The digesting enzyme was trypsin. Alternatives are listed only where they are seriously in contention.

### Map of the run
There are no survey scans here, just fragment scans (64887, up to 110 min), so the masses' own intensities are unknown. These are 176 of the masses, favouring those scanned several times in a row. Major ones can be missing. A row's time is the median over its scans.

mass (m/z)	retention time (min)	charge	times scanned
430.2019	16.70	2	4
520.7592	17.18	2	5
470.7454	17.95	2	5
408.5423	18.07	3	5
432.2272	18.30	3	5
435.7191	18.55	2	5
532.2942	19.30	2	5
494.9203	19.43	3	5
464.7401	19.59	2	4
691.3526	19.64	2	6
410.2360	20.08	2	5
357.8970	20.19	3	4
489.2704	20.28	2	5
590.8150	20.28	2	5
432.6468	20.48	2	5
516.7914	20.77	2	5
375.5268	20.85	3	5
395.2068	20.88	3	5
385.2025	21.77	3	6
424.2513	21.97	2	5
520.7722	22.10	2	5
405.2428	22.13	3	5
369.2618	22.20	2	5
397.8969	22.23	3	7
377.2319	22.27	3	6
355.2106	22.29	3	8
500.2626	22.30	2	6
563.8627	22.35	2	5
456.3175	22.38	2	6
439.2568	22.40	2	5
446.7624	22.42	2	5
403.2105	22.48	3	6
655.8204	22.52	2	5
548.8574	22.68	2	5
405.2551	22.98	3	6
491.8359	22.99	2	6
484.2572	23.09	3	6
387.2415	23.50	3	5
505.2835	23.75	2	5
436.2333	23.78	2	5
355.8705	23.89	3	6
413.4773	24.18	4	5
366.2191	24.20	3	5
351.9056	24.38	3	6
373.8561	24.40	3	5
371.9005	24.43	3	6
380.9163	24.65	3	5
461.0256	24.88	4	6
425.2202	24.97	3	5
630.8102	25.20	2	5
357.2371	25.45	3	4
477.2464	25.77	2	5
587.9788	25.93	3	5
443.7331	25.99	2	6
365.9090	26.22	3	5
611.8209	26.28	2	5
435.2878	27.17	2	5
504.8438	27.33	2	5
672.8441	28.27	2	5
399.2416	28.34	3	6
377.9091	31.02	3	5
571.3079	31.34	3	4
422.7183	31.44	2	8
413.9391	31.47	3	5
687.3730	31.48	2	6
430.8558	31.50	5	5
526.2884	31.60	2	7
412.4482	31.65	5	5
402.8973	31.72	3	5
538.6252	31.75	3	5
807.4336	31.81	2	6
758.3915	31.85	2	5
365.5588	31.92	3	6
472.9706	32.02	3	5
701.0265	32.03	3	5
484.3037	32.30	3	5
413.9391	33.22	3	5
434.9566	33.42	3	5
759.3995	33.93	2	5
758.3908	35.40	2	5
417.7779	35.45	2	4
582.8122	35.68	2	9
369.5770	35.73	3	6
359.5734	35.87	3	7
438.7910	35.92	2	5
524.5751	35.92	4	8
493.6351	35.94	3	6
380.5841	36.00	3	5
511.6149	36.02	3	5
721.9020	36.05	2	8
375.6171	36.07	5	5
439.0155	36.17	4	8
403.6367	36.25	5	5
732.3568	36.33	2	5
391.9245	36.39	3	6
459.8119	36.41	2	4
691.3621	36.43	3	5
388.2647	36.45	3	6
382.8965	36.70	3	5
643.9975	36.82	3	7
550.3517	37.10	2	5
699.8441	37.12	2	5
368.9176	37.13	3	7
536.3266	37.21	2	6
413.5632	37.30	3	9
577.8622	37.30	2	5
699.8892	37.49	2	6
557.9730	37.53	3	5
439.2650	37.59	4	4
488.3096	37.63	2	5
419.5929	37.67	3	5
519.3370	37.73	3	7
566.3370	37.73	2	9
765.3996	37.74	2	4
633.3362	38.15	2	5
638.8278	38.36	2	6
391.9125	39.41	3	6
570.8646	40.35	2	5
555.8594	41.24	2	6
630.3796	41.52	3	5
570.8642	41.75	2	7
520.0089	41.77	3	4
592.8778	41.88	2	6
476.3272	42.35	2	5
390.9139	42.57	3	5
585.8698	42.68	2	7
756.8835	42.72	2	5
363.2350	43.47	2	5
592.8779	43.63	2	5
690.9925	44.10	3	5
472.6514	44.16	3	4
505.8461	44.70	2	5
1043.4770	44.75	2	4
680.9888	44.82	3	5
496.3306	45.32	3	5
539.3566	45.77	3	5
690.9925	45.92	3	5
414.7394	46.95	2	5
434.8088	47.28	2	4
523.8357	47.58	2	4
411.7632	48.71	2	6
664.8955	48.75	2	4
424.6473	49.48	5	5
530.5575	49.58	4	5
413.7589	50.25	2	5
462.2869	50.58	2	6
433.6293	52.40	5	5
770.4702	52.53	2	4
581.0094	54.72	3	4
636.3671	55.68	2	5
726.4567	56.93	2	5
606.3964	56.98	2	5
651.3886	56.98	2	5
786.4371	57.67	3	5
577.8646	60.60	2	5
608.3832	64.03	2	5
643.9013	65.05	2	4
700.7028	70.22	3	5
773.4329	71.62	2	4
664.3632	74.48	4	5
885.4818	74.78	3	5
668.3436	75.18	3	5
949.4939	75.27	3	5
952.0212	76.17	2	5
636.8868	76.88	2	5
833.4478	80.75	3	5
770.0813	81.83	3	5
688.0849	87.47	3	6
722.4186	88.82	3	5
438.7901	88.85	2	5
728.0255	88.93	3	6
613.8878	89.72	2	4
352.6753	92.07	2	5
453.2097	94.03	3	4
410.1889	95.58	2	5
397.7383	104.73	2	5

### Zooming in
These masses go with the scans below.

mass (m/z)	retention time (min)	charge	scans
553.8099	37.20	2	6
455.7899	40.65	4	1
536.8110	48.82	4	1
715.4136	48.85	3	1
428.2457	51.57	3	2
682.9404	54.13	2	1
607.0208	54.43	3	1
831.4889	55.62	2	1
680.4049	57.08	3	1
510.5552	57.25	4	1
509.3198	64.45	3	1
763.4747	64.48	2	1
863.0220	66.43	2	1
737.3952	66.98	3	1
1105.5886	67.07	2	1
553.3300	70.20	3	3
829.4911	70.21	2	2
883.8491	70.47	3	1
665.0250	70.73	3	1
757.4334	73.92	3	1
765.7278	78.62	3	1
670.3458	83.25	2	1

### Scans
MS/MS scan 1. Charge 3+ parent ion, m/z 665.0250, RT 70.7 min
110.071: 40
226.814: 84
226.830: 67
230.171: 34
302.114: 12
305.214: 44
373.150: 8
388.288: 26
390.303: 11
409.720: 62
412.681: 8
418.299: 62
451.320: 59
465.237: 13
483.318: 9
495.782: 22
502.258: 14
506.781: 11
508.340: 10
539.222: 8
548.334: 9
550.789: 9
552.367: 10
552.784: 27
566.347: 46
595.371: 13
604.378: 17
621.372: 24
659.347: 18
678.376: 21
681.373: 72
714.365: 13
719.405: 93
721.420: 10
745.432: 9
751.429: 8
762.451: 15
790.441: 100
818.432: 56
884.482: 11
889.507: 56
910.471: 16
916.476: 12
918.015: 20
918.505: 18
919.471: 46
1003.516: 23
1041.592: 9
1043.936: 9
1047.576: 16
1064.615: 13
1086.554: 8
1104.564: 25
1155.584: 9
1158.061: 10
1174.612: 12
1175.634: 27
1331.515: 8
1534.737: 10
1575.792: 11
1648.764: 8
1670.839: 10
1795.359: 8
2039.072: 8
Peptide: (+304.21)-LWDAVTGQHDK(+304.21)D (confident, 99%)
Interpreted peaks:
110.071: 40 imm(H)
226.814: 84 unassigned
226.830: 67 unassigned
230.171: 34 unassigned
302.114: 12 internal WD
305.214: 44 whole tag
373.150: 8 internal WDA
388.288: 26 unassigned
390.303: 11 a1
409.720: 62 y4++
412.681: 8 unassigned
418.299: 62 b1
451.320: 59 unassigned
465.237: 13 y5-NH3++
483.318: 9 unassigned
495.782: 22 unassigned
502.258: 14 y6++
506.781: 11 unassigned
508.340: 10 unassigned
539.222: 8 unassigned
548.334: 9 y2-H2O
550.789: 9 unassigned
552.367: 10 unassigned
552.784: 27 y7++
566.347: 46 y2
595.371: 13 unassigned
604.378: 17 b2
621.372: 24 unassigned
659.347: 18 precursor-NH3+++
678.376: 21 unassigned
681.373: 72 y3
714.365: 13 b10++
719.405: 93 b3
721.420: 10 unassigned
745.432: 9 unassigned
751.429: 8 unassigned
762.451: 15 a4
790.441: 100 b4
818.432: 56 y4
884.482: 11 unassigned
889.507: 56 b5
910.471: 16 unassigned
916.476: 12 unassigned
918.015: 20 unassigned
918.505: 18 unassigned
919.471: 46 unassigned
1003.516: 23 y6
1041.592: 9 unassigned
1043.936: 9 unassigned
1047.576: 16 b7
1064.615: 13 unassigned
1086.554: 8 y7-H2O
1104.564: 25 y7
1155.584: 9 unassigned
1158.061: 10 unassigned
1174.612: 12 unassigned
1175.634: 27 b8
1331.515: 8 unassigned
1534.737: 10 unassigned
1575.792: 11 unassigned
1648.764: 8 unassigned
1670.839: 10 unassigned
1795.359: 8 unassigned
2039.072: 8 unassigned

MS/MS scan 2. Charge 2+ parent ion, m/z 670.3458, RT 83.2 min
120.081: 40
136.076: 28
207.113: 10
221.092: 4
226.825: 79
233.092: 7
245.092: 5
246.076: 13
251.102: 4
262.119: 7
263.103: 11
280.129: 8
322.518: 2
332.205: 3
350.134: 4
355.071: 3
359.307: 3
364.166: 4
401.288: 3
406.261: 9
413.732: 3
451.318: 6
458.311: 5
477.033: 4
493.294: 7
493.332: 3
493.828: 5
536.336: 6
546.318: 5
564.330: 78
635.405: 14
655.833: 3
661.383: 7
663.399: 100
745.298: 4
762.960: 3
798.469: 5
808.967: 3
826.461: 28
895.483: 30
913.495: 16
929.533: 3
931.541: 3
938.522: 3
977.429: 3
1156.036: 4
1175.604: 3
Peptide: (+304.21)-TSAVYSFNF (confident, 99%)
Interpreted peaks:
120.081: 40 imm(F)
136.076: 28 imm(Y)
207.113: 10 unassigned
221.092: 4 unassigned
226.825: 79 unassigned
233.092: 7 internal YS-H2O
245.092: 5 unassigned
246.076: 13 unassigned
251.102: 4 internal YS
262.119: 7 y2-H2O
263.103: 11 y2-NH3
280.129: 8 y2
322.518: 2 unassigned
332.205: 3 unassigned
350.134: 4 unassigned
355.071: 3 unassigned
359.307: 3 unassigned
364.166: 4 unassigned
401.288: 3 unassigned
406.261: 9 b1
413.732: 3 unassigned
451.318: 6 unassigned
458.311: 5 unassigned
477.033: 4 unassigned
493.294: 7 b2
493.332: 3 unassigned
493.828: 5 unassigned
536.336: 6 a3
546.318: 5 b3-H2O
564.330: 78 b3
635.405: 14 a4
655.833: 3 unassigned
661.383: 7 unassigned
663.399: 100 b4
745.298: 4 unassigned
762.960: 3 unassigned
798.469: 5 a5
808.967: 3 unassigned
826.461: 28 b5
895.483: 30 b6-H2O
913.495: 16 b6
929.533: 3 unassigned
931.541: 3 unassigned
938.522: 3 unassigned
977.429: 3 unassigned
1156.036: 4 unassigned
1175.604: 3 unassigned

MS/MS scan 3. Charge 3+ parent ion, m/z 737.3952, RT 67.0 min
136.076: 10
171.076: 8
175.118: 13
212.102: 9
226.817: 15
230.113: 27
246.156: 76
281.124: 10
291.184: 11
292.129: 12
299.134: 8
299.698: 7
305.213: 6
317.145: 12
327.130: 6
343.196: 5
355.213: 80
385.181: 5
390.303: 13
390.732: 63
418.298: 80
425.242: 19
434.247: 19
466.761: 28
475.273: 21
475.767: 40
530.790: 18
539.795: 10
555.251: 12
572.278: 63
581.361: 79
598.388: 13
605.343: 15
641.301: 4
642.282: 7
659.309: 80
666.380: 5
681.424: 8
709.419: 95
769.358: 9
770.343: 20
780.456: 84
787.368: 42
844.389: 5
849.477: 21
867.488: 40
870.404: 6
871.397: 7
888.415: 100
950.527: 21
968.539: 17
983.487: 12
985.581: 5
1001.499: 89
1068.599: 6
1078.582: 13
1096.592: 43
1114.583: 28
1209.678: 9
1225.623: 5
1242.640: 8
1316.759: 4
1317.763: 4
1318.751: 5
Peptide: (+304.21)-IYQASTQILTQSPNDAR (confident, 99%)
Interpreted peaks:
136.076: 10 imm(Y)
171.076: 8 unassigned
175.118: 13 y1
212.102: 9 internal PN
226.817: 15 unassigned
230.113: 27 internal TQ
246.156: 76 y2
281.124: 10 internal SPN-H2O
291.184: 11 unassigned
292.129: 12 internal YQ
299.134: 8 internal SPN
299.698: 7 unassigned
305.213: 6 whole tag
317.145: 12 internal STQ
327.130: 6 internal PND
343.196: 5 internal TQI
355.213: 80 unassigned
385.181: 5 y7-H2O++
390.303: 13 a1
390.732: 63 unassigned
418.298: 80 b1
425.242: 19 unassigned
434.247: 19 unassigned
466.761: 28 unassigned
475.273: 21 unassigned
475.767: 40 unassigned
530.790: 18 unassigned
539.795: 10 unassigned
555.251: 12 y5-NH3
572.278: 63 y5
581.361: 79 b2
598.388: 13 unassigned
605.343: 15 unassigned
641.301: 4 y6-H2O
642.282: 7 y6-NH3
659.309: 80 y6
666.380: 5 unassigned
681.424: 8 a3
709.419: 95 b3
769.358: 9 y7-H2O
770.343: 20 y7-NH3
780.456: 84 b4
787.368: 42 y7
844.389: 5 unassigned
849.477: 21 b5-H2O
867.488: 40 b5
870.404: 6 y8-H2O
871.397: 7 unassigned
888.415: 100 y8
950.527: 21 b6-H2O
968.539: 17 b6
983.487: 12 y9-H2O
985.581: 5 unassigned
1001.499: 89 y9
1068.599: 6 a7
1078.582: 13 b7-H2O
1096.592: 43 b7
1114.583: 28 y10
1209.678: 9 b8
1225.623: 5 y11-NH3
1242.640: 8 y11
1316.759: 4 unassigned
1317.763: 4 unassigned
1318.751: 5 unassigned

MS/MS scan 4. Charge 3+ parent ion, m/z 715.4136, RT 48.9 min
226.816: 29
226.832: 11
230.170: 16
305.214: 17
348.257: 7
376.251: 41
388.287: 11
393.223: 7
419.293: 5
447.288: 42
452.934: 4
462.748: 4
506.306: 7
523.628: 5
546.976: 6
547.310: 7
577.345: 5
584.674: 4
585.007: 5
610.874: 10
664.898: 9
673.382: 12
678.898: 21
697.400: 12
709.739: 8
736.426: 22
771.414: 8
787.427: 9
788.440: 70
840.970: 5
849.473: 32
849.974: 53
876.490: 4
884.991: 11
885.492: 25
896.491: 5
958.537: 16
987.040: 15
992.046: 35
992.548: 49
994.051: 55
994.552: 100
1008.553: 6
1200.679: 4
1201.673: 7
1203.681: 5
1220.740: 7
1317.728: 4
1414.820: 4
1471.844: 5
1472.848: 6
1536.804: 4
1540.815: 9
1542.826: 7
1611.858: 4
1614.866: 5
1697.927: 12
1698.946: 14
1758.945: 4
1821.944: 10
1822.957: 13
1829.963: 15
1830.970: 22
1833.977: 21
Peptide: (+304.21)-AAPEGGHK(+304.21)PNALFAR (confident, 99%)
Interpreted peaks:
226.816: 29 unassigned
226.832: 11 unassigned
230.170: 16 unassigned
305.214: 17 whole tag
348.257: 7 a1
376.251: 41 b1
388.287: 11 unassigned
393.223: 7 y3
419.293: 5 a2
447.288: 42 b2
452.934: 4 unassigned
462.748: 4 b7++
506.306: 7 y4
523.628: 5 unassigned
546.976: 6 unassigned
547.310: 7 unassigned
577.345: 5 y5
584.674: 4 unassigned
585.007: 5 unassigned
610.874: 10 y8++
664.898: 9 unassigned
673.382: 12 b4
678.898: 21 b8++
697.400: 12 unassigned
709.739: 8 precursor-NH3+++
736.426: 22 y11++
771.414: 8 y7-NH3
787.427: 9 b6
788.440: 70 y7
840.970: 5 unassigned
849.473: 32 y13++
849.974: 53 y13++ iso1
876.490: 4 unassigned
884.991: 11 y14++
885.492: 25 unassigned
896.491: 5 unassigned
958.537: 16 unassigned
987.040: 15 unassigned
992.046: 35 unassigned
992.548: 49 unassigned
994.051: 55 unassigned
994.552: 100 unassigned
1008.553: 6 unassigned
1200.679: 4 unassigned
1201.673: 7 unassigned
1203.681: 5 unassigned
1220.740: 7 y8
1317.728: 4 unassigned
1414.820: 4 y10
1471.844: 5 y11
1472.848: 6 y11 iso1
1536.804: 4 unassigned
1540.815: 9 unassigned
1542.826: 7 unassigned
1611.858: 4 unassigned
1614.866: 5 unassigned
1697.927: 12 y13
1698.946: 14 unassigned
1758.945: 4 unassigned
1821.944: 10 unassigned
1822.957: 13 unassigned
1829.963: 15 unassigned
1830.970: 22 unassigned
1833.977: 21 unassigned

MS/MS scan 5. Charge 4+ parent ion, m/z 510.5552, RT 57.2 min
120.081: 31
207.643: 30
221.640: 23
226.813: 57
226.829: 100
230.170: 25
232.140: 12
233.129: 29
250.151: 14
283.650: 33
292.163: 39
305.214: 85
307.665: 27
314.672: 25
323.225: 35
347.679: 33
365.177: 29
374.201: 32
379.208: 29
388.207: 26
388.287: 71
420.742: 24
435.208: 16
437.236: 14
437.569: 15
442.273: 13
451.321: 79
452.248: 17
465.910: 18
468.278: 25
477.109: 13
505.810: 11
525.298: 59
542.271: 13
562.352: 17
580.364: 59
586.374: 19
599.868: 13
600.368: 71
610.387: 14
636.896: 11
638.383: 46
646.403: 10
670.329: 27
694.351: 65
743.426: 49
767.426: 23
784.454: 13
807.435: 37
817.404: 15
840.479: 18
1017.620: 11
Peptide: (+304.21)-YGIEK(+304.21)PYEK(+304.21) (confident, 99%)
Interpreted peaks:
120.081: 31 unassigned
207.643: 30 unassigned
221.640: 23 unassigned
226.813: 57 unassigned
226.829: 100 unassigned
230.170: 25 unassigned
232.140: 12 unassigned
233.129: 29 unassigned
250.151: 14 unassigned
283.650: 33 unassigned
292.163: 39 unassigned
305.214: 85 whole tag
307.665: 27 unassigned
314.672: 25 unassigned
323.225: 35 unassigned
347.679: 33 unassigned
365.177: 29 unassigned
374.201: 32 unassigned
379.208: 29 unassigned
388.207: 26 unassigned
388.287: 71 unassigned
420.742: 24 y4++
435.208: 16 unassigned
437.236: 14 unassigned
437.569: 15 unassigned
442.273: 13 unassigned
451.321: 79 y1
452.248: 17 unassigned
465.910: 18 unassigned
468.278: 25 b1
477.109: 13 unassigned
505.810: 11 unassigned
525.298: 59 b2
542.271: 13 unassigned
562.352: 17 y2-H2O
580.364: 59 y2
586.374: 19 unassigned
599.868: 13 unassigned
600.368: 71 b5++
610.387: 14 a3
636.896: 11 y5++
638.383: 46 b3
646.403: 10 unassigned
670.329: 27 unassigned
694.351: 65 unassigned
743.426: 49 y3
767.426: 23 b4
784.454: 13 unassigned
807.435: 37 unassigned
817.404: 15 unassigned
840.479: 18 y4
1017.620: 11 unassigned

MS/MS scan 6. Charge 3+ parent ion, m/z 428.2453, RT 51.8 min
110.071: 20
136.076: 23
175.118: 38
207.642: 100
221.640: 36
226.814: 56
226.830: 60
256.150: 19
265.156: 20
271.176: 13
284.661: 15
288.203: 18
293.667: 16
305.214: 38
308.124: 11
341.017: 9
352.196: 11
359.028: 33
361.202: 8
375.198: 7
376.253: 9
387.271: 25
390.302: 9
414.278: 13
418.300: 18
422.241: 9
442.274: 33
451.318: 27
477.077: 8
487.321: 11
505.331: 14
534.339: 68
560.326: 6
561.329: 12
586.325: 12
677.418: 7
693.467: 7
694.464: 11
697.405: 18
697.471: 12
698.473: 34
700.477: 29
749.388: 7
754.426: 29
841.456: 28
Peptide: (+304.21)-HSGYFVIR (confident, 99%)
Interpreted peaks:
110.071: 20 imm(H)
136.076: 23 imm(Y)
175.118: 38 y1
207.642: 100 unassigned
221.640: 36 b1++
226.814: 56 unassigned
226.830: 60 unassigned
256.150: 19 b2-H2O++
265.156: 20 b2++
271.176: 13 y2-NH3
284.661: 15 b3-H2O++
288.203: 18 y2
293.667: 16 b3++
305.214: 38 whole tag
308.124: 11 internal SGY
341.017: 9 unassigned
352.196: 11 unassigned
359.028: 33 unassigned
361.202: 8 unassigned
375.198: 7 b4++
376.253: 9 unassigned
387.271: 25 y3
390.302: 9 unassigned
414.278: 13 a1
418.300: 18 unassigned
422.241: 9 precursor-H2O+++
442.274: 33 b1
451.318: 27 unassigned
477.077: 8 unassigned
487.321: 11 unassigned
505.331: 14 unassigned
534.339: 68 y4
560.326: 6 unassigned
561.329: 12 unassigned
586.325: 12 b3
677.418: 7 unassigned
693.467: 7 unassigned
694.464: 11 unassigned
697.405: 18 y5
697.471: 12 unassigned
698.473: 34 unassigned
700.477: 29 unassigned
749.388: 7 b4
754.426: 29 y6
841.456: 28 y7

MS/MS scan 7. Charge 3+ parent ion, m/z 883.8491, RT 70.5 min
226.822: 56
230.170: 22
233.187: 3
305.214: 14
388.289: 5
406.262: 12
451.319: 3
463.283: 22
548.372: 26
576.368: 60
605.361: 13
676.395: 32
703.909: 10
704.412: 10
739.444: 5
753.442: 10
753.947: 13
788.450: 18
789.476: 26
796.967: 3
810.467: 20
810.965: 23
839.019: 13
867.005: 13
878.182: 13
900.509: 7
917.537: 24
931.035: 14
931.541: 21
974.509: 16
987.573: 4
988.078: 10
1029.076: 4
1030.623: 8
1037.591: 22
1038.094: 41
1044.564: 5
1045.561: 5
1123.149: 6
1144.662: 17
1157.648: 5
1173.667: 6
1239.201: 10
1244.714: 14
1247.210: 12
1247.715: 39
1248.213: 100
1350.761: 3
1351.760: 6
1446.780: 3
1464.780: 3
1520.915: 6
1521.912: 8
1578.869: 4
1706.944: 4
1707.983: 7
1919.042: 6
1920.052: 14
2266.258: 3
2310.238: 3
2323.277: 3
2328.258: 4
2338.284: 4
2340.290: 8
Peptide: (+304.21)-TGIPDADK(+304.21)VNIQIAD(-18.01)GK(+304.21) (probable, 90%)
Interpreted peaks:
226.822: 56 unassigned
230.170: 22 unassigned
233.187: 3 unassigned
305.214: 14 whole tag
388.289: 5 unassigned
406.262: 12 b1
451.319: 3 y1
463.283: 22 b2
548.372: 26 a3
576.368: 60 b3
605.361: 13 y3
676.395: 32 y4
703.909: 10 b8++
704.412: 10 b8++ iso1
739.444: 5 unassigned
753.442: 10 b9++
753.947: 13 b9++ iso1
788.450: 18 b5
789.476: 26 y5
796.967: 3 unassigned
810.467: 20 b10++
810.965: 23 b10++ iso1
839.019: 13 unassigned
867.005: 13 b11++
878.182: 13 precursor-NH3+++
900.509: 7 y6-NH3
917.537: 24 y6
931.035: 14 b12++
931.541: 21 b12++ iso1
974.509: 16 b7
987.573: 4 b13++
988.078: 10 b13++ iso1
1029.076: 4 y14-NH3++
1030.623: 8 y7
1037.591: 22 y14++
1038.094: 41 y14++ iso1
1044.564: 5 unassigned
1045.561: 5 unassigned
1123.149: 6 unassigned
1144.662: 17 y8
1157.648: 5 unassigned
1173.667: 6 unassigned
1239.201: 10 unassigned
1244.714: 14 unassigned
1247.210: 12 unassigned
1247.715: 39 unassigned
1248.213: 100 unassigned
1350.761: 3 unassigned
1351.760: 6 unassigned
1446.780: 3 unassigned
1464.780: 3 unassigned
1520.915: 6 unassigned
1521.912: 8 unassigned
1578.869: 4 unassigned
1706.944: 4 unassigned
1707.983: 7 unassigned
1919.042: 6 unassigned
1920.052: 14 unassigned
2266.258: 3 unassigned
2310.238: 3 unassigned
2323.277: 3 unassigned
2328.258: 4 unassigned
2338.284: 4 unassigned
2340.290: 8 unassigned

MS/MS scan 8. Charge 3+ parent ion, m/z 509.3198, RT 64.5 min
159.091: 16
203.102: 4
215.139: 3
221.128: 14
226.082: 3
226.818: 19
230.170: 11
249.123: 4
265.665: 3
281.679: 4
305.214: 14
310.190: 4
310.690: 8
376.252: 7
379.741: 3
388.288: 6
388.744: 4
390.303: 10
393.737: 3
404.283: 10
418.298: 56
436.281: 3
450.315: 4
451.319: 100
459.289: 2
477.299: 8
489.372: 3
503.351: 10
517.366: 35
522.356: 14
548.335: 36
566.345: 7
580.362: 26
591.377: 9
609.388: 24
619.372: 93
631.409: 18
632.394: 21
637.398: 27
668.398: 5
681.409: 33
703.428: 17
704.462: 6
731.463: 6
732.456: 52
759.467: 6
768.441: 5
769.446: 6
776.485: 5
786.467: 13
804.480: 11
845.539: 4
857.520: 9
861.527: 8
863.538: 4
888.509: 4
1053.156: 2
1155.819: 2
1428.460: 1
Peptide: (+304.21)-ATAALLTEK(+304.21) (probable, 90%) / (+304.21)-ATAALITEK(+304.21) (unlikely, 5%)
Interpreted peaks (first sequence):
159.091: 16 unassigned
203.102: 4 unassigned
215.139: 3 internal LT
221.128: 14 unassigned
226.082: 3 unassigned
226.818: 19 unassigned
230.170: 11 unassigned
249.123: 4 unassigned
265.665: 3 unassigned
281.679: 4 y2-H2O++
305.214: 14 whole tag
310.190: 4 unassigned
310.690: 8 unassigned
376.252: 7 b1
379.741: 3 unassigned
388.288: 6 unassigned
388.744: 4 y4-H2O++
390.303: 10 unassigned
393.737: 3 unassigned
404.283: 10 unassigned
418.298: 56 unassigned
436.281: 3 unassigned
450.315: 4 unassigned
451.319: 100 y1
459.289: 2 b2-H2O
477.299: 8 b2
489.372: 3 unassigned
503.351: 10 unassigned
517.366: 35 unassigned
522.356: 14 unassigned
548.335: 36 b3
566.345: 7 unassigned
580.362: 26 y2
591.377: 9 a4
609.388: 24 unassigned
619.372: 93 b4
631.409: 18 unassigned
632.394: 21 unassigned
637.398: 27 unassigned
668.398: 5 unassigned
681.409: 33 y3
703.428: 17 unassigned
704.462: 6 a5
731.463: 6 unassigned
732.456: 52 b5
759.467: 6 unassigned
768.441: 5 unassigned
769.446: 6 unassigned
776.485: 5 y4-H2O
786.467: 13 unassigned
804.480: 11 unassigned
845.539: 4 b6
857.520: 9 unassigned
861.527: 8 unassigned
863.538: 4 unassigned
888.509: 4 unassigned
1053.156: 2 unassigned
1155.819: 2 unassigned
1428.460: 1 unassigned

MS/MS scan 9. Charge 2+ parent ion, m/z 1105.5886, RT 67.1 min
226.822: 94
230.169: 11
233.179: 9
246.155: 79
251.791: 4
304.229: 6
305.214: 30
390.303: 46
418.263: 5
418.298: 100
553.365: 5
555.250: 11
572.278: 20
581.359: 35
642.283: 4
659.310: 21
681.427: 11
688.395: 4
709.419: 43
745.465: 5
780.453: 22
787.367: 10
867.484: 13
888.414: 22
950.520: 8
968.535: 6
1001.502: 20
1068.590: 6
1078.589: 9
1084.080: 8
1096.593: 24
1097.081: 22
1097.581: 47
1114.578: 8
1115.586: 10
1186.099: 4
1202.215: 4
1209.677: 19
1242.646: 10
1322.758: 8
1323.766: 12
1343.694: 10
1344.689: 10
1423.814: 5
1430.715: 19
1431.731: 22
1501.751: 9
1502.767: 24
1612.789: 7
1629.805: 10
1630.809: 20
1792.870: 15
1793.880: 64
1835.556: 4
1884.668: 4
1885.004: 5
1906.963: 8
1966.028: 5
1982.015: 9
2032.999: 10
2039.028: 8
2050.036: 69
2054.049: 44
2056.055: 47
The same neutral mass as scan 3, in a different charge state and at about the same time. Recurring here: that scan's y2, y5, y6, y7, y8, y9, y10 and y11.
Peptide: (+304.21)-IYQASTQILTQSPNDAR (confident, 99%)
Interpreted peaks:
226.822: 94 unassigned
230.169: 11 unassigned
233.179: 9 unassigned
246.155: 79 y2
251.791: 4 unassigned
304.229: 6 unassigned
305.214: 30 whole tag
390.303: 46 a1
418.263: 5 unassigned
418.298: 100 b1
553.365: 5 a2
555.250: 11 y5-NH3
572.278: 20 y5
581.359: 35 b2
642.283: 4 y6-NH3
659.310: 21 y6
681.427: 11 a3
688.395: 4 unassigned
709.419: 43 b3
745.465: 5 unassigned
780.453: 22 b4
787.367: 10 y7
867.484: 13 b5
888.414: 22 y8
950.520: 8 b6-H2O
968.535: 6 b6
1001.502: 20 y9
1068.590: 6 unassigned
1078.589: 9 b7-H2O
1084.080: 8 unassigned
1096.593: 24 b7
1097.081: 22 precursor-NH3++
1097.581: 47 precursor-NH3++ iso1
1114.578: 8 y10
1115.586: 10 y10 iso1
1186.099: 4 unassigned
1202.215: 4 unassigned
1209.677: 19 b8
1242.646: 10 y11
1322.758: 8 b9
1323.766: 12 b9 iso1
1343.694: 10 y12
1344.689: 10 y12 iso1
1423.814: 5 b10
1430.715: 19 y13
1431.731: 22 unassigned
1501.751: 9 y14
1502.767: 24 unassigned
1612.789: 7 y15-NH3
1629.805: 10 y15
1630.809: 20 unassigned
1792.870: 15 y16
1793.880: 64 unassigned
1835.556: 4 unassigned
1884.668: 4 unassigned
1885.004: 5 unassigned
1906.963: 8 unassigned
1966.028: 5 unassigned
1982.015: 9 unassigned
2032.999: 10 unassigned
2039.028: 8 unassigned
2050.036: 69 unassigned
2054.049: 44 unassigned
2056.055: 47 unassigned

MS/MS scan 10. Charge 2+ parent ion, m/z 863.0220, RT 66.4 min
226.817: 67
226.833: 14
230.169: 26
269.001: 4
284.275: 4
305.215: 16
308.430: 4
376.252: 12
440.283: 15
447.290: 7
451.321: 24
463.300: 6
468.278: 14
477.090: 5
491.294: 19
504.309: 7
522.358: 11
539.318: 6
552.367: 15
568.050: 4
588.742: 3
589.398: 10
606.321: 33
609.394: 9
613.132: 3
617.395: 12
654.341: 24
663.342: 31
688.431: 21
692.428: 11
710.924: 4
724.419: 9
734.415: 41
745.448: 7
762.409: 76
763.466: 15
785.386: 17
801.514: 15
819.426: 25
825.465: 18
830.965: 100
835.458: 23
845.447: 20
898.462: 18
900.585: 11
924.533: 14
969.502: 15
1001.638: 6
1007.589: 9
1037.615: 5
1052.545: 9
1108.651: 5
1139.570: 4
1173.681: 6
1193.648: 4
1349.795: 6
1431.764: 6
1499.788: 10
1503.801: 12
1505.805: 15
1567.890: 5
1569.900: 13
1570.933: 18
Peptide: (+304.21)-AAGIAIVTGDTK(+304.21) (confident, 99%)
Interpreted peaks:
226.817: 67 unassigned
226.833: 14 unassigned
230.169: 26 unassigned
269.001: 4 unassigned
284.275: 4 unassigned
305.215: 16 whole tag
308.430: 4 unassigned
376.252: 12 b1
440.283: 15 unassigned
447.290: 7 b2
451.321: 24 y1
463.300: 6 unassigned
468.278: 14 unassigned
477.090: 5 unassigned
491.294: 19 unassigned
504.309: 7 b3
522.358: 11 unassigned
539.318: 6 unassigned
552.367: 15 y2
568.050: 4 unassigned
588.742: 3 unassigned
589.398: 10 a4
606.321: 33 unassigned
609.394: 9 unassigned
613.132: 3 unassigned
617.395: 12 b4
654.341: 24 unassigned
663.342: 31 unassigned
688.431: 21 b5
692.428: 11 unassigned
710.924: 4 unassigned
724.419: 9 y4
734.415: 41 unassigned
745.448: 7 unassigned
762.409: 76 unassigned
763.466: 15 unassigned
785.386: 17 unassigned
801.514: 15 b6
819.426: 25 unassigned
825.465: 18 y5
830.965: 100 unassigned
835.458: 23 unassigned
845.447: 20 unassigned
898.462: 18 unassigned
900.585: 11 b7
924.533: 14 y6
969.502: 15 unassigned
1001.638: 6 b8
1007.589: 9 unassigned
1037.615: 5 y7
1052.545: 9 unassigned
1108.651: 5 y8
1139.570: 4 unassigned
1173.681: 6 b10
1193.648: 4 unassigned
1349.795: 6 y11
1431.764: 6 unassigned
1499.788: 10 unassigned
1503.801: 12 unassigned
1505.805: 15 unassigned
1567.890: 5 unassigned
1569.900: 13 unassigned
1570.933: 18 unassigned
Probably mixed in: (+304.21)-YADMLAM(+15.99)SAK(+304.21) [z=2] - y2 522.358, b2 539.318, y3 609.394, b3 654.341, b4 785.386, b5 898.462, b6 969.502

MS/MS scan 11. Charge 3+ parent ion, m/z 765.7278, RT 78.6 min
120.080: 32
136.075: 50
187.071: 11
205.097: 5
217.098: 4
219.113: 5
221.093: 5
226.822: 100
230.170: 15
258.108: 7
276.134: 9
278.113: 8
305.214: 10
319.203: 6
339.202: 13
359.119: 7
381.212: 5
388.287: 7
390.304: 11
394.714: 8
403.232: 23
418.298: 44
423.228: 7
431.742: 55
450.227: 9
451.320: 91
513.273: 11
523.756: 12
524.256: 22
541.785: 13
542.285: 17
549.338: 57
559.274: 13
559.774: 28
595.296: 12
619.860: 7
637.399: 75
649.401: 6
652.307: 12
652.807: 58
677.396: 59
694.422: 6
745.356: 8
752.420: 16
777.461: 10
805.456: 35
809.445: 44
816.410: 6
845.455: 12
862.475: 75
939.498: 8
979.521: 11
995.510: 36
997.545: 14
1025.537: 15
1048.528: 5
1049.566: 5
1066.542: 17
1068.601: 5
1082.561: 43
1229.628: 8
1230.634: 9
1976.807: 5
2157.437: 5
Peptide: (+304.21)-LMQQGYGFAGEGDWK(+304.21) (confident, 99%)
Interpreted peaks:
120.080: 32 imm(F)
136.075: 50 imm(Y)
187.071: 11 internal GE
205.097: 5 internal GF
217.098: 4 unassigned
219.113: 5 internal FA
221.093: 5 internal GY
226.822: 100 unassigned
230.170: 15 unassigned
258.108: 7 internal AGE
276.134: 9 internal GFA
278.113: 8 internal GYG
305.214: 10 whole tag
319.203: 6 y2++
339.202: 13 unassigned
359.119: 7 internal GEGD
381.212: 5 unassigned
388.287: 7 unassigned
390.304: 11 a1
394.714: 8 unassigned
403.232: 23 unassigned
418.298: 44 b1
423.228: 7 unassigned
431.742: 55 unassigned
450.227: 9 unassigned
451.320: 91 y1
513.273: 11 unassigned
523.756: 12 unassigned
524.256: 22 unassigned
541.785: 13 unassigned
542.285: 17 unassigned
549.338: 57 b2
559.274: 13 unassigned
559.774: 28 unassigned
595.296: 12 unassigned
619.860: 7 unassigned
637.399: 75 y2
649.401: 6 a3
652.307: 12 unassigned
652.807: 58 unassigned
677.396: 59 b3
694.422: 6 unassigned
745.356: 8 unassigned
752.420: 16 y3
777.461: 10 a4
805.456: 35 b4
809.445: 44 y4
816.410: 6 unassigned
845.455: 12 b5-NH3
862.475: 75 b5
939.498: 8 unassigned
979.521: 11 unassigned
995.510: 36 y6
997.545: 14 a6
1025.537: 15 b6
1048.528: 5 y7-H2O
1049.566: 5 unassigned
1066.542: 17 y7
1068.601: 5 unassigned
1082.561: 43 b7
1229.628: 8 b8
1230.634: 9 b8 iso1
1976.807: 5 unassigned
2157.437: 5 unassigned

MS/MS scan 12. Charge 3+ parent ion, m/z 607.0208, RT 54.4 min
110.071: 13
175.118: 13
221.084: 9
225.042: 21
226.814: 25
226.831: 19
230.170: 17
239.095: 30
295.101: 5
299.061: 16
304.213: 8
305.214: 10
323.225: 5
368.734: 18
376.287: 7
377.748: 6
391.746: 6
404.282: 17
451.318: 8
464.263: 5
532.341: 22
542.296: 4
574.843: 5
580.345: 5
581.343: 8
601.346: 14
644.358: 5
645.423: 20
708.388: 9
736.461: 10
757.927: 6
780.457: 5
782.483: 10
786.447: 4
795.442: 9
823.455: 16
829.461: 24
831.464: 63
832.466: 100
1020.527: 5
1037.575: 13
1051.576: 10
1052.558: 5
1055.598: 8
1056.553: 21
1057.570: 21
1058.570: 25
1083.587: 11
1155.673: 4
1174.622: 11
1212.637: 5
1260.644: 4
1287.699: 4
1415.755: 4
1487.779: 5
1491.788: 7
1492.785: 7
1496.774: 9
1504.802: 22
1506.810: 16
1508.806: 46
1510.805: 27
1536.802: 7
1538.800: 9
Peptide: (+304.21)-VQLHWDEK(+304.21)R (confident, 99%)
Interpreted peaks:
110.071: 13 imm(H)
175.118: 13 y1
221.084: 9 unassigned
225.042: 21 unassigned
226.814: 25 unassigned
226.831: 19 unassigned
230.170: 17 unassigned
239.095: 30 unassigned
295.101: 5 unassigned
299.061: 16 unassigned
304.213: 8 y2++
305.214: 10 whole tag
323.225: 5 unassigned
368.734: 18 y3++
376.287: 7 a1
377.748: 6 unassigned
391.746: 6 b4++
404.282: 17 b1
451.318: 8 unassigned
464.263: 5 unassigned
532.341: 22 b2
542.296: 4 b6++
574.843: 5 unassigned
580.345: 5 unassigned
581.343: 8 unassigned
601.346: 14 precursor-NH3+++
644.358: 5 y7++
645.423: 20 b3
708.388: 9 y8++
736.461: 10 y3
757.927: 6 unassigned
780.457: 5 unassigned
782.483: 10 b4
786.447: 4 unassigned
795.442: 9 unassigned
823.455: 16 unassigned
829.461: 24 unassigned
831.464: 63 unassigned
832.466: 100 unassigned
1020.527: 5 unassigned
1037.575: 13 y5
1051.576: 10 unassigned
1052.558: 5 unassigned
1055.598: 8 a6
1056.553: 21 unassigned
1057.570: 21 unassigned
1058.570: 25 unassigned
1083.587: 11 b6
1155.673: 4 unassigned
1174.622: 11 y6
1212.637: 5 b7
1260.644: 4 unassigned
1287.699: 4 y7
1415.755: 4 y8
1487.779: 5 unassigned
1491.788: 7 unassigned
1492.785: 7 unassigned
1496.774: 9 unassigned
1504.802: 22 unassigned
1506.810: 16 unassigned
1508.806: 46 unassigned
1510.805: 27 unassigned
1536.802: 7 unassigned
1538.800: 9 unassigned

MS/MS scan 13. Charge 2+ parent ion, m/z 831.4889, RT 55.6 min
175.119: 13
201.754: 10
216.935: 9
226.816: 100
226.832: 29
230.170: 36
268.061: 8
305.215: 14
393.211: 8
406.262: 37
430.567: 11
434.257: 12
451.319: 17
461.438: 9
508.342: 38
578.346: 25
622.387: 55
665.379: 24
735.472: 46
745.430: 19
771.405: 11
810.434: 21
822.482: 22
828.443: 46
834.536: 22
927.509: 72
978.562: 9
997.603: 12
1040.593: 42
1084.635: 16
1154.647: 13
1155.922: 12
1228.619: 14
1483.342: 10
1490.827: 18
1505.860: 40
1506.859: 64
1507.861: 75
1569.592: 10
Peptide: (+304.21)-TTASYVINGK(+304.21) (confident, 99%)
Interpreted peaks:
175.119: 13 unassigned
201.754: 10 unassigned
216.935: 9 unassigned
226.816: 100 unassigned
226.832: 29 unassigned
230.170: 36 unassigned
268.061: 8 unassigned
305.215: 14 whole tag
393.211: 8 unassigned
406.262: 37 b1
430.567: 11 unassigned
434.257: 12 unassigned
451.319: 17 y1
461.438: 9 unassigned
508.342: 38 y2
578.346: 25 b3
622.387: 55 y3
665.379: 24 b4
735.472: 46 y4
745.430: 19 unassigned
771.405: 11 unassigned
810.434: 21 b5-H2O
822.482: 22 precursor-H2O++
828.443: 46 b5
834.536: 22 y5
927.509: 72 b6
978.562: 9 unassigned
997.603: 12 y6
1040.593: 42 b7
1084.635: 16 y7
1154.647: 13 b8
1155.922: 12 unassigned
1228.619: 14 unassigned
1483.342: 10 unassigned
1490.827: 18 unassigned
1505.860: 40 unassigned
1506.859: 64 unassigned
1507.861: 75 unassigned
1569.592: 10 unassigned

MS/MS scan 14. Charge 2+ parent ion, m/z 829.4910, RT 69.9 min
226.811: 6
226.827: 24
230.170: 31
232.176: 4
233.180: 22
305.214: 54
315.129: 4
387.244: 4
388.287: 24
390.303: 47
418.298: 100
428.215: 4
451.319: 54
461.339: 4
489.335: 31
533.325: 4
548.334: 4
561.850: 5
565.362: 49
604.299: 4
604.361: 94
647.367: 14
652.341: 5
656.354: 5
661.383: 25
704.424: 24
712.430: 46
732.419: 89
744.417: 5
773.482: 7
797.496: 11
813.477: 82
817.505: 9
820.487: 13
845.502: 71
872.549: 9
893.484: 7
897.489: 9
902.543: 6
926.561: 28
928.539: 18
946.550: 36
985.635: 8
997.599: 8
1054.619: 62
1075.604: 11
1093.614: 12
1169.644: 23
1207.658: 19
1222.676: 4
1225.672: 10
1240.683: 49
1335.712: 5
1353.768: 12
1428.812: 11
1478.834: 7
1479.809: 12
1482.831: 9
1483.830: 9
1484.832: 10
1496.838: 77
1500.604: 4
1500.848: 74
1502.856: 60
Peptide: (+304.21)-IADGAITFNK(+304.21) (confident, 99%)
Interpreted peaks:
226.811: 6 unassigned
226.827: 24 unassigned
230.170: 31 unassigned
232.176: 4 unassigned
233.180: 22 unassigned
305.214: 54 whole tag
315.129: 4 internal ADGA
387.244: 4 unassigned
388.287: 24 unassigned
390.303: 47 a1
418.298: 100 b1
428.215: 4 unassigned
451.319: 54 y1
461.339: 4 a2
489.335: 31 b2
533.325: 4 unassigned
548.334: 4 y2-NH3
561.850: 5 unassigned
565.362: 49 y2
604.299: 4 unassigned
604.361: 94 b3
647.367: 14 unassigned
652.341: 5 unassigned
656.354: 5 unassigned
661.383: 25 b4
704.424: 24 a5
712.430: 46 y3
732.419: 89 b5
744.417: 5 unassigned
773.482: 7 unassigned
797.496: 11 unassigned
813.477: 82 y4
817.505: 9 a6
820.487: 13 precursor-H2O++
845.502: 71 b6
872.549: 9 unassigned
893.484: 7 unassigned
897.489: 9 unassigned
902.543: 6 unassigned
926.561: 28 y5
928.539: 18 b7-H2O
946.550: 36 b7
985.635: 8 unassigned
997.599: 8 y6
1054.619: 62 y7
1075.604: 11 b8-H2O
1093.614: 12 b8
1169.644: 23 y8
1207.658: 19 b9
1222.676: 4 y9-H2O
1225.672: 10 unassigned
1240.683: 49 y9
1335.712: 5 unassigned
1353.768: 12 unassigned
1428.812: 11 unassigned
1478.834: 7 unassigned
1479.809: 12 unassigned
1482.831: 9 unassigned
1483.830: 9 unassigned
1484.832: 10 unassigned
1496.838: 77 unassigned
1500.604: 4 unassigned
1500.848: 74 unassigned
1502.856: 60 unassigned

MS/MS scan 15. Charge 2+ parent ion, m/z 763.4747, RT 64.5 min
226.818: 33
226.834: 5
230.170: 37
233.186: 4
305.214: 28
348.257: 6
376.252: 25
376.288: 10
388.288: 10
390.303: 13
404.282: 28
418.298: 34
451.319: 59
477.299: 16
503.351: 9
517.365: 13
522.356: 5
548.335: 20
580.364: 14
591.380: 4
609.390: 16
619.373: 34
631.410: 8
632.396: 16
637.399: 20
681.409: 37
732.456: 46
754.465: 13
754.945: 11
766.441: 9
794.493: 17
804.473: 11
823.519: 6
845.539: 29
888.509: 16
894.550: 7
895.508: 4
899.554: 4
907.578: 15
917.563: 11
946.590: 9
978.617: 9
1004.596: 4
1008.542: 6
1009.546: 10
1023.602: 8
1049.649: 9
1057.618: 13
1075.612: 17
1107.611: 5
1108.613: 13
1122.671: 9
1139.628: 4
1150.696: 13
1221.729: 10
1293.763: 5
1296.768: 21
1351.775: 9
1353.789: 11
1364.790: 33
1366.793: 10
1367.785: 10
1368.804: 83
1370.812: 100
The same neutral mass as scan 8, in a different charge state and at about the same time. Recurring here: scan 8's b2, b3, b4, b5, b6, y1, y2 and y3.
Peptide: (+304.21)-ATAALLTEK(+304.21) (probable, 90%) / (+304.21)-ATAALITEK(+304.21) (unlikely, 5%)
Interpreted peaks (first sequence):
226.818: 33 unassigned
226.834: 5 unassigned
230.170: 37 unassigned
233.186: 4 unassigned
305.214: 28 whole tag
348.257: 6 a1
376.252: 25 b1
376.288: 10 unassigned
388.288: 10 unassigned
390.303: 13 unassigned
404.282: 28 unassigned
418.298: 34 unassigned
451.319: 59 y1
477.299: 16 b2
503.351: 9 unassigned
517.365: 13 unassigned
522.356: 5 unassigned
548.335: 20 b3
580.364: 14 y2
591.380: 4 a4
609.390: 16 unassigned
619.373: 34 b4
631.410: 8 unassigned
632.396: 16 unassigned
637.399: 20 unassigned
681.409: 37 y3
732.456: 46 b5
754.465: 13 precursor-H2O++
754.945: 11 unassigned
766.441: 9 unassigned
794.493: 17 y4
804.473: 11 unassigned
823.519: 6 unassigned
845.539: 29 b6
888.509: 16 unassigned
894.550: 7 unassigned
895.508: 4 unassigned
899.554: 4 unassigned
907.578: 15 y5
917.563: 11 unassigned
946.590: 9 b7
978.617: 9 y6
1004.596: 4 unassigned
1008.542: 6 unassigned
1009.546: 10 unassigned
1023.602: 8 unassigned
1049.649: 9 y7
1057.618: 13 b8-H2O
1075.612: 17 unassigned
1107.611: 5 unassigned
1108.613: 13 unassigned
1122.671: 9 unassigned
1139.628: 4 unassigned
1150.696: 13 y8
1221.729: 10 unassigned
1293.763: 5 unassigned
1296.768: 21 unassigned
1351.775: 9 unassigned
1353.789: 11 unassigned
1364.790: 33 unassigned
1366.793: 10 unassigned
1367.785: 10 unassigned
1368.804: 83 unassigned
1370.812: 100 unassigned
Probably mixed in: (+304.21)-LVNQEWK(+304.21) [z=2] - b2 517.365, b3 631.410, y2 637.399, y3 766.441, b5 888.509, y5 1008.542, y6 1107.611

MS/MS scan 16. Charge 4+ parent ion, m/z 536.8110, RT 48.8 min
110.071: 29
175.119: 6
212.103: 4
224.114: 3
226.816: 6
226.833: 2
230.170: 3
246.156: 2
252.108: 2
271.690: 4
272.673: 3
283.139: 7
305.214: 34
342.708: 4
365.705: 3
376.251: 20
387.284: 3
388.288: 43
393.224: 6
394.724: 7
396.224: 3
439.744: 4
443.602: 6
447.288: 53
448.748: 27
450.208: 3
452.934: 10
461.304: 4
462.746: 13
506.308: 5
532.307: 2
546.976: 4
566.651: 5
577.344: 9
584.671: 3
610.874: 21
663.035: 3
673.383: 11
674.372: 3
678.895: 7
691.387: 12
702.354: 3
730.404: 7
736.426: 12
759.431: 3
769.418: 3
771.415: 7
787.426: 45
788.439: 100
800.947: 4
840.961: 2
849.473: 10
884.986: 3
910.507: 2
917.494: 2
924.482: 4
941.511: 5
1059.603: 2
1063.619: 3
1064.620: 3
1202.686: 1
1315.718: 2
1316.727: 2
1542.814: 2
The same neutral mass as scan 4, in a different charge state and at about the same time. Recurring here: scan 4's y3, y4, y5, y7, y8++, y11++, y13++ and y14++.
Peptide: (+304.21)-AAPEGGHK(+304.21)PNALFAR (confident, 99%)
Interpreted peaks:
110.071: 29 imm(H)
175.119: 6 y1
212.103: 4 internal PN
224.114: 3 unassigned
226.816: 6 unassigned
226.833: 2 unassigned
230.170: 3 unassigned
246.156: 2 y2
252.108: 2 internal GGH
271.690: 4 unassigned
272.673: 3 unassigned
283.139: 7 internal PNA
305.214: 34 whole tag
342.708: 4 unassigned
365.705: 3 unassigned
376.251: 20 b1
387.284: 3 unassigned
388.288: 43 unassigned
393.224: 6 y3
394.724: 7 y7++
396.224: 3 internal PNAL
439.744: 4 unassigned
443.602: 6 unassigned
447.288: 53 b2
448.748: 27 unassigned
450.208: 3 unassigned
452.934: 10 b8+++
461.304: 4 unassigned
462.746: 13 b7++
506.308: 5 y4
532.307: 2 precursor-H2O++++
546.976: 4 b11+++
566.651: 5 y13+++
577.344: 9 y5
584.671: 3 b12+++
610.874: 21 y8++
663.035: 3 unassigned
673.383: 11 b4
674.372: 3 unassigned
678.895: 7 b8++
691.387: 12 y6
702.354: 3 unassigned
730.404: 7 b5
736.426: 12 y11++
759.431: 3 a6
769.418: 3 b6-H2O
771.415: 7 y7-NH3
787.426: 45 b6
788.439: 100 y7
800.947: 4 y12++
840.961: 2 y13-NH3++
849.473: 10 y13++
884.986: 3 y14++
910.507: 2 internal PEGGHK(+304.21)
917.494: 2 unassigned
924.482: 4 b7
941.511: 5 unassigned
1059.603: 2 unassigned
1063.619: 3 unassigned
1064.620: 3 unassigned
1202.686: 1 unassigned
1315.718: 2 unassigned
1316.727: 2 unassigned
1542.814: 2 unassigned

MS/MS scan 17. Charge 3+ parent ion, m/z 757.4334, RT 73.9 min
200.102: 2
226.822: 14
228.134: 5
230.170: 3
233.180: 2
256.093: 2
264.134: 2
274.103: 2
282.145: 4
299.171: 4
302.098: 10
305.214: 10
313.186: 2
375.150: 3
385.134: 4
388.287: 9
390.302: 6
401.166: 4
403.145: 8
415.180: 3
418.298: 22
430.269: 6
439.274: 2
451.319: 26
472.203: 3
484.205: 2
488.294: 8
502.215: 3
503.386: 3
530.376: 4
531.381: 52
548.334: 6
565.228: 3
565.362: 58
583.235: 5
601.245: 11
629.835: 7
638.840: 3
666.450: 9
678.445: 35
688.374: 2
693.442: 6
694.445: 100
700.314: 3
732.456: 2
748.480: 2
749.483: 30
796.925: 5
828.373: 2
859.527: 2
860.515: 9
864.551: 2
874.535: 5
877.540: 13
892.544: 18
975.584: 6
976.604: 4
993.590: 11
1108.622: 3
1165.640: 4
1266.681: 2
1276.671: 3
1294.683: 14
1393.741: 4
Peptide: (+304.21)-LIYPTTN(+0.98)GEVQALNK(+304.21) (confident, 98%)
Interpreted peaks:
200.102: 2 internal QA
226.822: 14 unassigned
228.134: 5 internal VQ
230.170: 3 unassigned
233.180: 2 unassigned
256.093: 2 internal TN(+0.98)G-H2O
264.134: 2 unassigned
274.103: 2 internal TN(+0.98)G
282.145: 4 unassigned
299.171: 4 internal VQA
302.098: 10 internal N(+0.98)GE
305.214: 10 whole tag
313.186: 2 internal QAL
375.150: 3 internal TTN(+0.98)G
385.134: 4 unassigned
388.287: 9 unassigned
390.302: 6 a1
401.166: 4 internal N(+0.98)GEV
403.145: 8 internal TN(+0.98)GE
415.180: 3 internal PTTN(+0.98)
418.298: 22 b1
430.269: 6 unassigned
439.274: 2 y5++
451.319: 26 y1
472.203: 3 internal PTTN(+0.98)G
484.205: 2 unassigned
488.294: 8 unassigned
502.215: 3 unassigned
503.386: 3 a2
530.376: 4 unassigned
531.381: 52 b2
548.334: 6 y2-NH3
565.228: 3 unassigned
565.362: 58 y2
583.235: 5 unassigned
601.245: 11 internal PTTN(+0.98)GE
629.835: 7 unassigned
638.840: 3 unassigned
666.450: 9 a3
678.445: 35 y3
688.374: 2 unassigned
693.442: 6 unassigned
694.445: 100 b3
700.314: 3 unassigned
732.456: 2 y4-NH3
748.480: 2 unassigned
749.483: 30 y4
796.925: 5 unassigned
828.373: 2 unassigned
859.527: 2 unassigned
860.515: 9 y5-NH3
864.551: 2 a5
874.535: 5 b5-H2O
877.540: 13 y5
892.544: 18 b5
975.584: 6 b6-H2O
976.604: 4 y6
993.590: 11 b6
1108.622: 3 b7
1165.640: 4 b8
1266.681: 2 a9
1276.671: 3 b9-H2O
1294.683: 14 b9
1393.741: 4 b10

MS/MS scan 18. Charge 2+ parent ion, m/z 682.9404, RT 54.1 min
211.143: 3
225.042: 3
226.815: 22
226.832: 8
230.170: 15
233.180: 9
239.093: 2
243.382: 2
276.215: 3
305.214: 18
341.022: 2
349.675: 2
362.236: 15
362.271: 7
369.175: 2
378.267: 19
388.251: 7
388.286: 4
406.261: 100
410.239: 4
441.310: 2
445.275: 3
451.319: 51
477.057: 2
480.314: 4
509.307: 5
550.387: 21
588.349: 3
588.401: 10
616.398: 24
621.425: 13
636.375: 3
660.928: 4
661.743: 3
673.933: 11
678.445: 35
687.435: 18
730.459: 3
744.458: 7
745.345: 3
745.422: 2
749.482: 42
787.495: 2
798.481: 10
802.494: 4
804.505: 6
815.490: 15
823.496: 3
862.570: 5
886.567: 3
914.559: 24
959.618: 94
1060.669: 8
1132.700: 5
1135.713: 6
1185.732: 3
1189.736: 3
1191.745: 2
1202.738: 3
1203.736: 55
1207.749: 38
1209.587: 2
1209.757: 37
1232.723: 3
Peptide: (+304.21)-TPIAGAVK(+304.21) (confident, 99%)
Interpreted peaks:
211.143: 3 internal PI
225.042: 3 unassigned
226.815: 22 unassigned
226.832: 8 unassigned
230.170: 15 unassigned
233.180: 9 unassigned
239.093: 2 unassigned
243.382: 2 unassigned
276.215: 3 unassigned
305.214: 18 whole tag
341.022: 2 unassigned
349.675: 2 unassigned
362.236: 15 unassigned
362.271: 7 unassigned
369.175: 2 unassigned
378.267: 19 a1
388.251: 7 unassigned
388.286: 4 unassigned
406.261: 100 b1
410.239: 4 internal PIAGA
441.310: 2 unassigned
445.275: 3 unassigned
451.319: 51 y1
477.057: 2 unassigned
480.314: 4 y7++
509.307: 5 internal PIAGAV
550.387: 21 y2
588.349: 3 unassigned
588.401: 10 a3
616.398: 24 b3
621.425: 13 y3
636.375: 3 unassigned
660.928: 4 unassigned
661.743: 3 unassigned
673.933: 11 precursor-H2O++
678.445: 35 y4
687.435: 18 b4
730.459: 3 unassigned
744.458: 7 b5
745.345: 3 unassigned
745.422: 2 unassigned
749.482: 42 y5
787.495: 2 a6
798.481: 10 unassigned
802.494: 4 unassigned
804.505: 6 unassigned
815.490: 15 b6
823.496: 3 unassigned
862.570: 5 y6
886.567: 3 a7
914.559: 24 b7
959.618: 94 y7
1060.669: 8 unassigned
1132.700: 5 unassigned
1135.713: 6 unassigned
1185.732: 3 unassigned
1189.736: 3 unassigned
1191.745: 2 unassigned
1202.738: 3 unassigned
1203.736: 55 unassigned
1207.749: 38 unassigned
1209.587: 2 unassigned
1209.757: 37 unassigned
1232.723: 3 unassigned

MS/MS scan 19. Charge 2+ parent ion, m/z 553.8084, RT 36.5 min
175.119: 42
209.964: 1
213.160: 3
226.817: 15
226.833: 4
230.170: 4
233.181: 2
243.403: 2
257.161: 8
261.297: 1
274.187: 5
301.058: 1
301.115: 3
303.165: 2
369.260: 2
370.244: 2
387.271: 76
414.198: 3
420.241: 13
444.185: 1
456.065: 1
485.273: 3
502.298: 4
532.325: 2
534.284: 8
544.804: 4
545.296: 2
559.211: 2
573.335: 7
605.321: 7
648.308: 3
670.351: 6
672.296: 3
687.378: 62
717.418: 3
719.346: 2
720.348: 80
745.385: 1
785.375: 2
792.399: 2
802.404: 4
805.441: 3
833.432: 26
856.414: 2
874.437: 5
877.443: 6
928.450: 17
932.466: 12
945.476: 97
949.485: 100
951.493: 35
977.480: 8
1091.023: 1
Peptide: (+304.21)-DNADIVR (confident, 99%)
Interpreted peaks:
175.119: 42 y1
209.964: 1 unassigned
213.160: 3 internal IV
226.817: 15 unassigned
226.833: 4 unassigned
230.170: 4 unassigned
233.181: 2 unassigned
243.403: 2 unassigned
257.161: 8 y2-NH3
261.297: 1 unassigned
274.187: 5 y2
301.058: 1 unassigned
301.115: 3 internal NAD
303.165: 2 unassigned
369.260: 2 y3-H2O
370.244: 2 y3-NH3
387.271: 76 y3
414.198: 3 internal NADI
420.241: 13 b1
444.185: 1 unassigned
456.065: 1 unassigned
485.273: 3 y4-NH3
502.298: 4 y4
532.325: 2 unassigned
534.284: 8 b2
544.804: 4 precursor-H2O++
545.296: 2 precursor-NH3++
559.211: 2 unassigned
573.335: 7 y5
605.321: 7 b3
648.308: 3 unassigned
670.351: 6 y6-NH3
672.296: 3 unassigned
687.378: 62 y6
717.418: 3 unassigned
719.346: 2 unassigned
720.348: 80 b4
745.385: 1 unassigned
785.375: 2 unassigned
792.399: 2 unassigned
802.404: 4 unassigned
805.441: 3 a5
833.432: 26 b5
856.414: 2 unassigned
874.437: 5 unassigned
877.443: 6 unassigned
928.450: 17 unassigned
932.466: 12 unassigned
945.476: 97 unassigned
949.485: 100 unassigned
951.493: 35 unassigned
977.480: 8 unassigned
1091.023: 1 unassigned

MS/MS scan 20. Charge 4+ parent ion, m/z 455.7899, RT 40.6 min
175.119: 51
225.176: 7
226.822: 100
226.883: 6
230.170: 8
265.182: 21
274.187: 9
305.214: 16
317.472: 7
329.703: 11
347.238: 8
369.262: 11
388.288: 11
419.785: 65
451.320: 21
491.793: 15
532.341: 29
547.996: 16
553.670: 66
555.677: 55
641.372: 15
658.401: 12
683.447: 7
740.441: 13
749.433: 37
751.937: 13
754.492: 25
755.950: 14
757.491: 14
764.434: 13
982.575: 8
Peptide: (+304.21)-K(+304.21)TPQVEVVRR (probable, 90%)
Interpreted peaks:
175.119: 51 y1
225.176: 7 unassigned
226.822: 100 unassigned
226.883: 6 unassigned
230.170: 8 unassigned
265.182: 21 y4++
274.187: 9 unassigned
305.214: 16 whole tag
317.472: 7 unassigned
329.703: 11 y5++
347.238: 8 unassigned
369.262: 11 b1++
388.288: 11 unassigned
419.785: 65 b2++
451.320: 21 unassigned
491.793: 15 y8++
532.341: 29 b4++
547.996: 16 unassigned
553.670: 66 unassigned
555.677: 55 unassigned
641.372: 15 y5-NH3
658.401: 12 y5
683.447: 7 unassigned
740.441: 13 y6-NH3
749.433: 37 unassigned
751.937: 13 unassigned
754.492: 25 unassigned
755.950: 14 unassigned
757.491: 14 unassigned
764.434: 13 unassigned
982.575: 8 y8

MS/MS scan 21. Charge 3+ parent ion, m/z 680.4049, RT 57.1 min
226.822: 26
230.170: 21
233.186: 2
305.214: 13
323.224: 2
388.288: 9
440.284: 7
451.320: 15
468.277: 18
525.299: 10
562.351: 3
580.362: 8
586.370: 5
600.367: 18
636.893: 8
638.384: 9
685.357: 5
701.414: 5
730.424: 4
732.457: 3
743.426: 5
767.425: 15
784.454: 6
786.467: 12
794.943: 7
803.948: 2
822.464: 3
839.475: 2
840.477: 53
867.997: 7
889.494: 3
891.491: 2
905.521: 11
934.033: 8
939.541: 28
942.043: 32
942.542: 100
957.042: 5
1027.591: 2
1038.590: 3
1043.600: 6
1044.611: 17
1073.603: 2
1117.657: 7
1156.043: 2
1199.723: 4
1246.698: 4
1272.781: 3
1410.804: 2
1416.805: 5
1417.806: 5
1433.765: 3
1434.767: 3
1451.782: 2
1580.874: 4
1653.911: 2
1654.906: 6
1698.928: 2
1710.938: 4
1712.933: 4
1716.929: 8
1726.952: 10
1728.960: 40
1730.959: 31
Same neutral mass as scan 5, in a different charge state and at about the same time. Shared peaks include that scan's b3, b4, b5++, y1, y2, y3, y4 and y5++.
Peptide: (+304.21)-YGIEK(+304.21)PYEK(+304.21) (confident, 99%)
Interpreted peaks:
226.822: 26 unassigned
230.170: 21 unassigned
233.186: 2 unassigned
305.214: 13 whole tag
323.224: 2 unassigned
388.288: 9 unassigned
440.284: 7 a1
451.320: 15 y1
468.277: 18 b1
525.299: 10 b2
562.351: 3 y2-H2O
580.362: 8 y2
586.370: 5 unassigned
600.367: 18 b5++
636.893: 8 y5++
638.384: 9 b3
685.357: 5 unassigned
701.414: 5 y6++
730.424: 4 b7++
732.457: 3 internal GIEK(+304.21)
743.426: 5 y3
767.425: 15 b4
784.454: 6 unassigned
786.467: 12 y8++
794.943: 7 b8++
803.948: 2 unassigned
822.464: 3 y4-H2O
839.475: 2 unassigned
840.477: 53 y4
867.997: 7 unassigned
889.494: 3 unassigned
891.491: 2 unassigned
905.521: 11 unassigned
934.033: 8 unassigned
939.541: 28 unassigned
942.043: 32 unassigned
942.542: 100 unassigned
957.042: 5 unassigned
1027.591: 2 unassigned
1038.590: 3 unassigned
1043.600: 6 unassigned
1044.611: 17 unassigned
1073.603: 2 unassigned
1117.657: 7 unassigned
1156.043: 2 unassigned
1199.723: 4 b5
1246.698: 4 unassigned
1272.781: 3 y5
1410.804: 2 unassigned
1416.805: 5 unassigned
1417.806: 5 unassigned
1433.765: 3 unassigned
1434.767: 3 unassigned
1451.782: 2 unassigned
1580.874: 4 unassigned
1653.911: 2 unassigned
1654.906: 6 unassigned
1698.928: 2 unassigned
1710.938: 4 unassigned
1712.933: 4 unassigned
1716.929: 8 unassigned
1726.952: 10 unassigned
1728.960: 40 unassigned
1730.959: 31 unassigned

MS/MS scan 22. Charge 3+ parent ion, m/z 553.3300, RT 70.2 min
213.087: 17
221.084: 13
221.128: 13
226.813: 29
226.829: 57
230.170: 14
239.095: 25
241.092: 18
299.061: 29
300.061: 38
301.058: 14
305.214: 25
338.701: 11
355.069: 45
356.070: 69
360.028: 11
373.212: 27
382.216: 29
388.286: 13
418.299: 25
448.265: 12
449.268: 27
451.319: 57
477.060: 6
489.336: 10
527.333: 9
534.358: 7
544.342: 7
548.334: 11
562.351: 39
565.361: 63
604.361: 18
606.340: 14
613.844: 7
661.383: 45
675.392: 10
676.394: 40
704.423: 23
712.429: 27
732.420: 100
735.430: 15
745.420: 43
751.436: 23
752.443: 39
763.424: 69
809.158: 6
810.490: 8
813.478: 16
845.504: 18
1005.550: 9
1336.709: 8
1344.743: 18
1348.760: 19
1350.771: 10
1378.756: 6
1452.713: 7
Same neutral mass as scan 14, at another charge and at about the same time. Shared peaks include that scan's b3, b4, b5, b6, y1, y2, y3 and y4.
Peptide: (+304.21)-IADGAITFNK(+304.21) (confident, 99%)
Interpreted peaks:
213.087: 17 unassigned
221.084: 13 unassigned
221.128: 13 unassigned
226.813: 29 unassigned
226.829: 57 unassigned
230.170: 14 unassigned
239.095: 25 unassigned
241.092: 18 unassigned
299.061: 29 unassigned
300.061: 38 unassigned
301.058: 14 unassigned
305.214: 25 whole tag
338.701: 11 unassigned
355.069: 45 unassigned
356.070: 69 unassigned
360.028: 11 unassigned
373.212: 27 unassigned
382.216: 29 unassigned
388.286: 13 unassigned
418.299: 25 b1
448.265: 12 unassigned
449.268: 27 unassigned
451.319: 57 y1
477.060: 6 unassigned
489.336: 10 b2
527.333: 9 unassigned
534.358: 7 unassigned
544.342: 7 unassigned
548.334: 11 y2-NH3
562.351: 39 unassigned
565.361: 63 y2
604.361: 18 b3
606.340: 14 unassigned
613.844: 7 unassigned
661.383: 45 b4
675.392: 10 unassigned
676.394: 40 unassigned
704.423: 23 a5
712.429: 27 y3
732.420: 100 b5
735.430: 15 unassigned
745.420: 43 unassigned
751.436: 23 unassigned
752.443: 39 unassigned
763.424: 69 unassigned
809.158: 6 unassigned
810.490: 8 unassigned
813.478: 16 y4
845.504: 18 b6
1005.550: 9 unassigned
1336.709: 8 unassigned
1344.743: 18 unassigned
1348.760: 19 unassigned
1350.771: 10 unassigned
1378.756: 6 unassigned
1452.713: 7 unassigned

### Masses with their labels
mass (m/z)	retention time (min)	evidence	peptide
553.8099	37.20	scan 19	(+304.21)-DNADIVR
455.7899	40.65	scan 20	(+304.21)-K(+304.21)TPQVEVVRR
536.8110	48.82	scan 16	(+304.21)-AAPEGGHK(+304.21)PNALFAR
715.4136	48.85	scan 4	(+304.21)-AAPEGGHK(+304.21)PNALFAR
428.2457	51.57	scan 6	(+304.21)-HSGYFVIR
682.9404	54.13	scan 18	(+304.21)-TPIAGAVK(+304.21)
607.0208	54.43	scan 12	(+304.21)-VQLHWDEK(+304.21)R
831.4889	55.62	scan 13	(+304.21)-TTASYVINGK(+304.21)
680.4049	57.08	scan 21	(+304.21)-YGIEK(+304.21)PYEK(+304.21)
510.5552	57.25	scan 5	(+304.21)-YGIEK(+304.21)PYEK(+304.21)
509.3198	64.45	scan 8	(+304.21)-ATAALLTEK(+304.21)
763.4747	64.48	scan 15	(+304.21)-ATAALLTEK(+304.21)
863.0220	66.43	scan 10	(+304.21)-AAGIAIVTGDTK(+304.21)
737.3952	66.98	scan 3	(+304.21)-IYQASTQILTQSPNDAR
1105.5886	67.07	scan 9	(+304.21)-IYQASTQILTQSPNDAR
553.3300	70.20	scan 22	(+304.21)-IADGAITFNK(+304.21)
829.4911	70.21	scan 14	(+304.21)-IADGAITFNK(+304.21)
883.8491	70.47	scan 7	(+304.21)-TGIPDADK(+304.21)VNIQIAD(-18.01)GK(+304.21)
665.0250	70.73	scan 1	(+304.21)-LWDAVTGQHDK(+304.21)D
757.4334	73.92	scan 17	(+304.21)-LIYPTTN(+0.98)GEVQALNK(+304.21)
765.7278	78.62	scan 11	(+304.21)-LMQQGYGFAGEGDWK(+304.21)
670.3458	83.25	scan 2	(+304.21)-TSAVYSFNF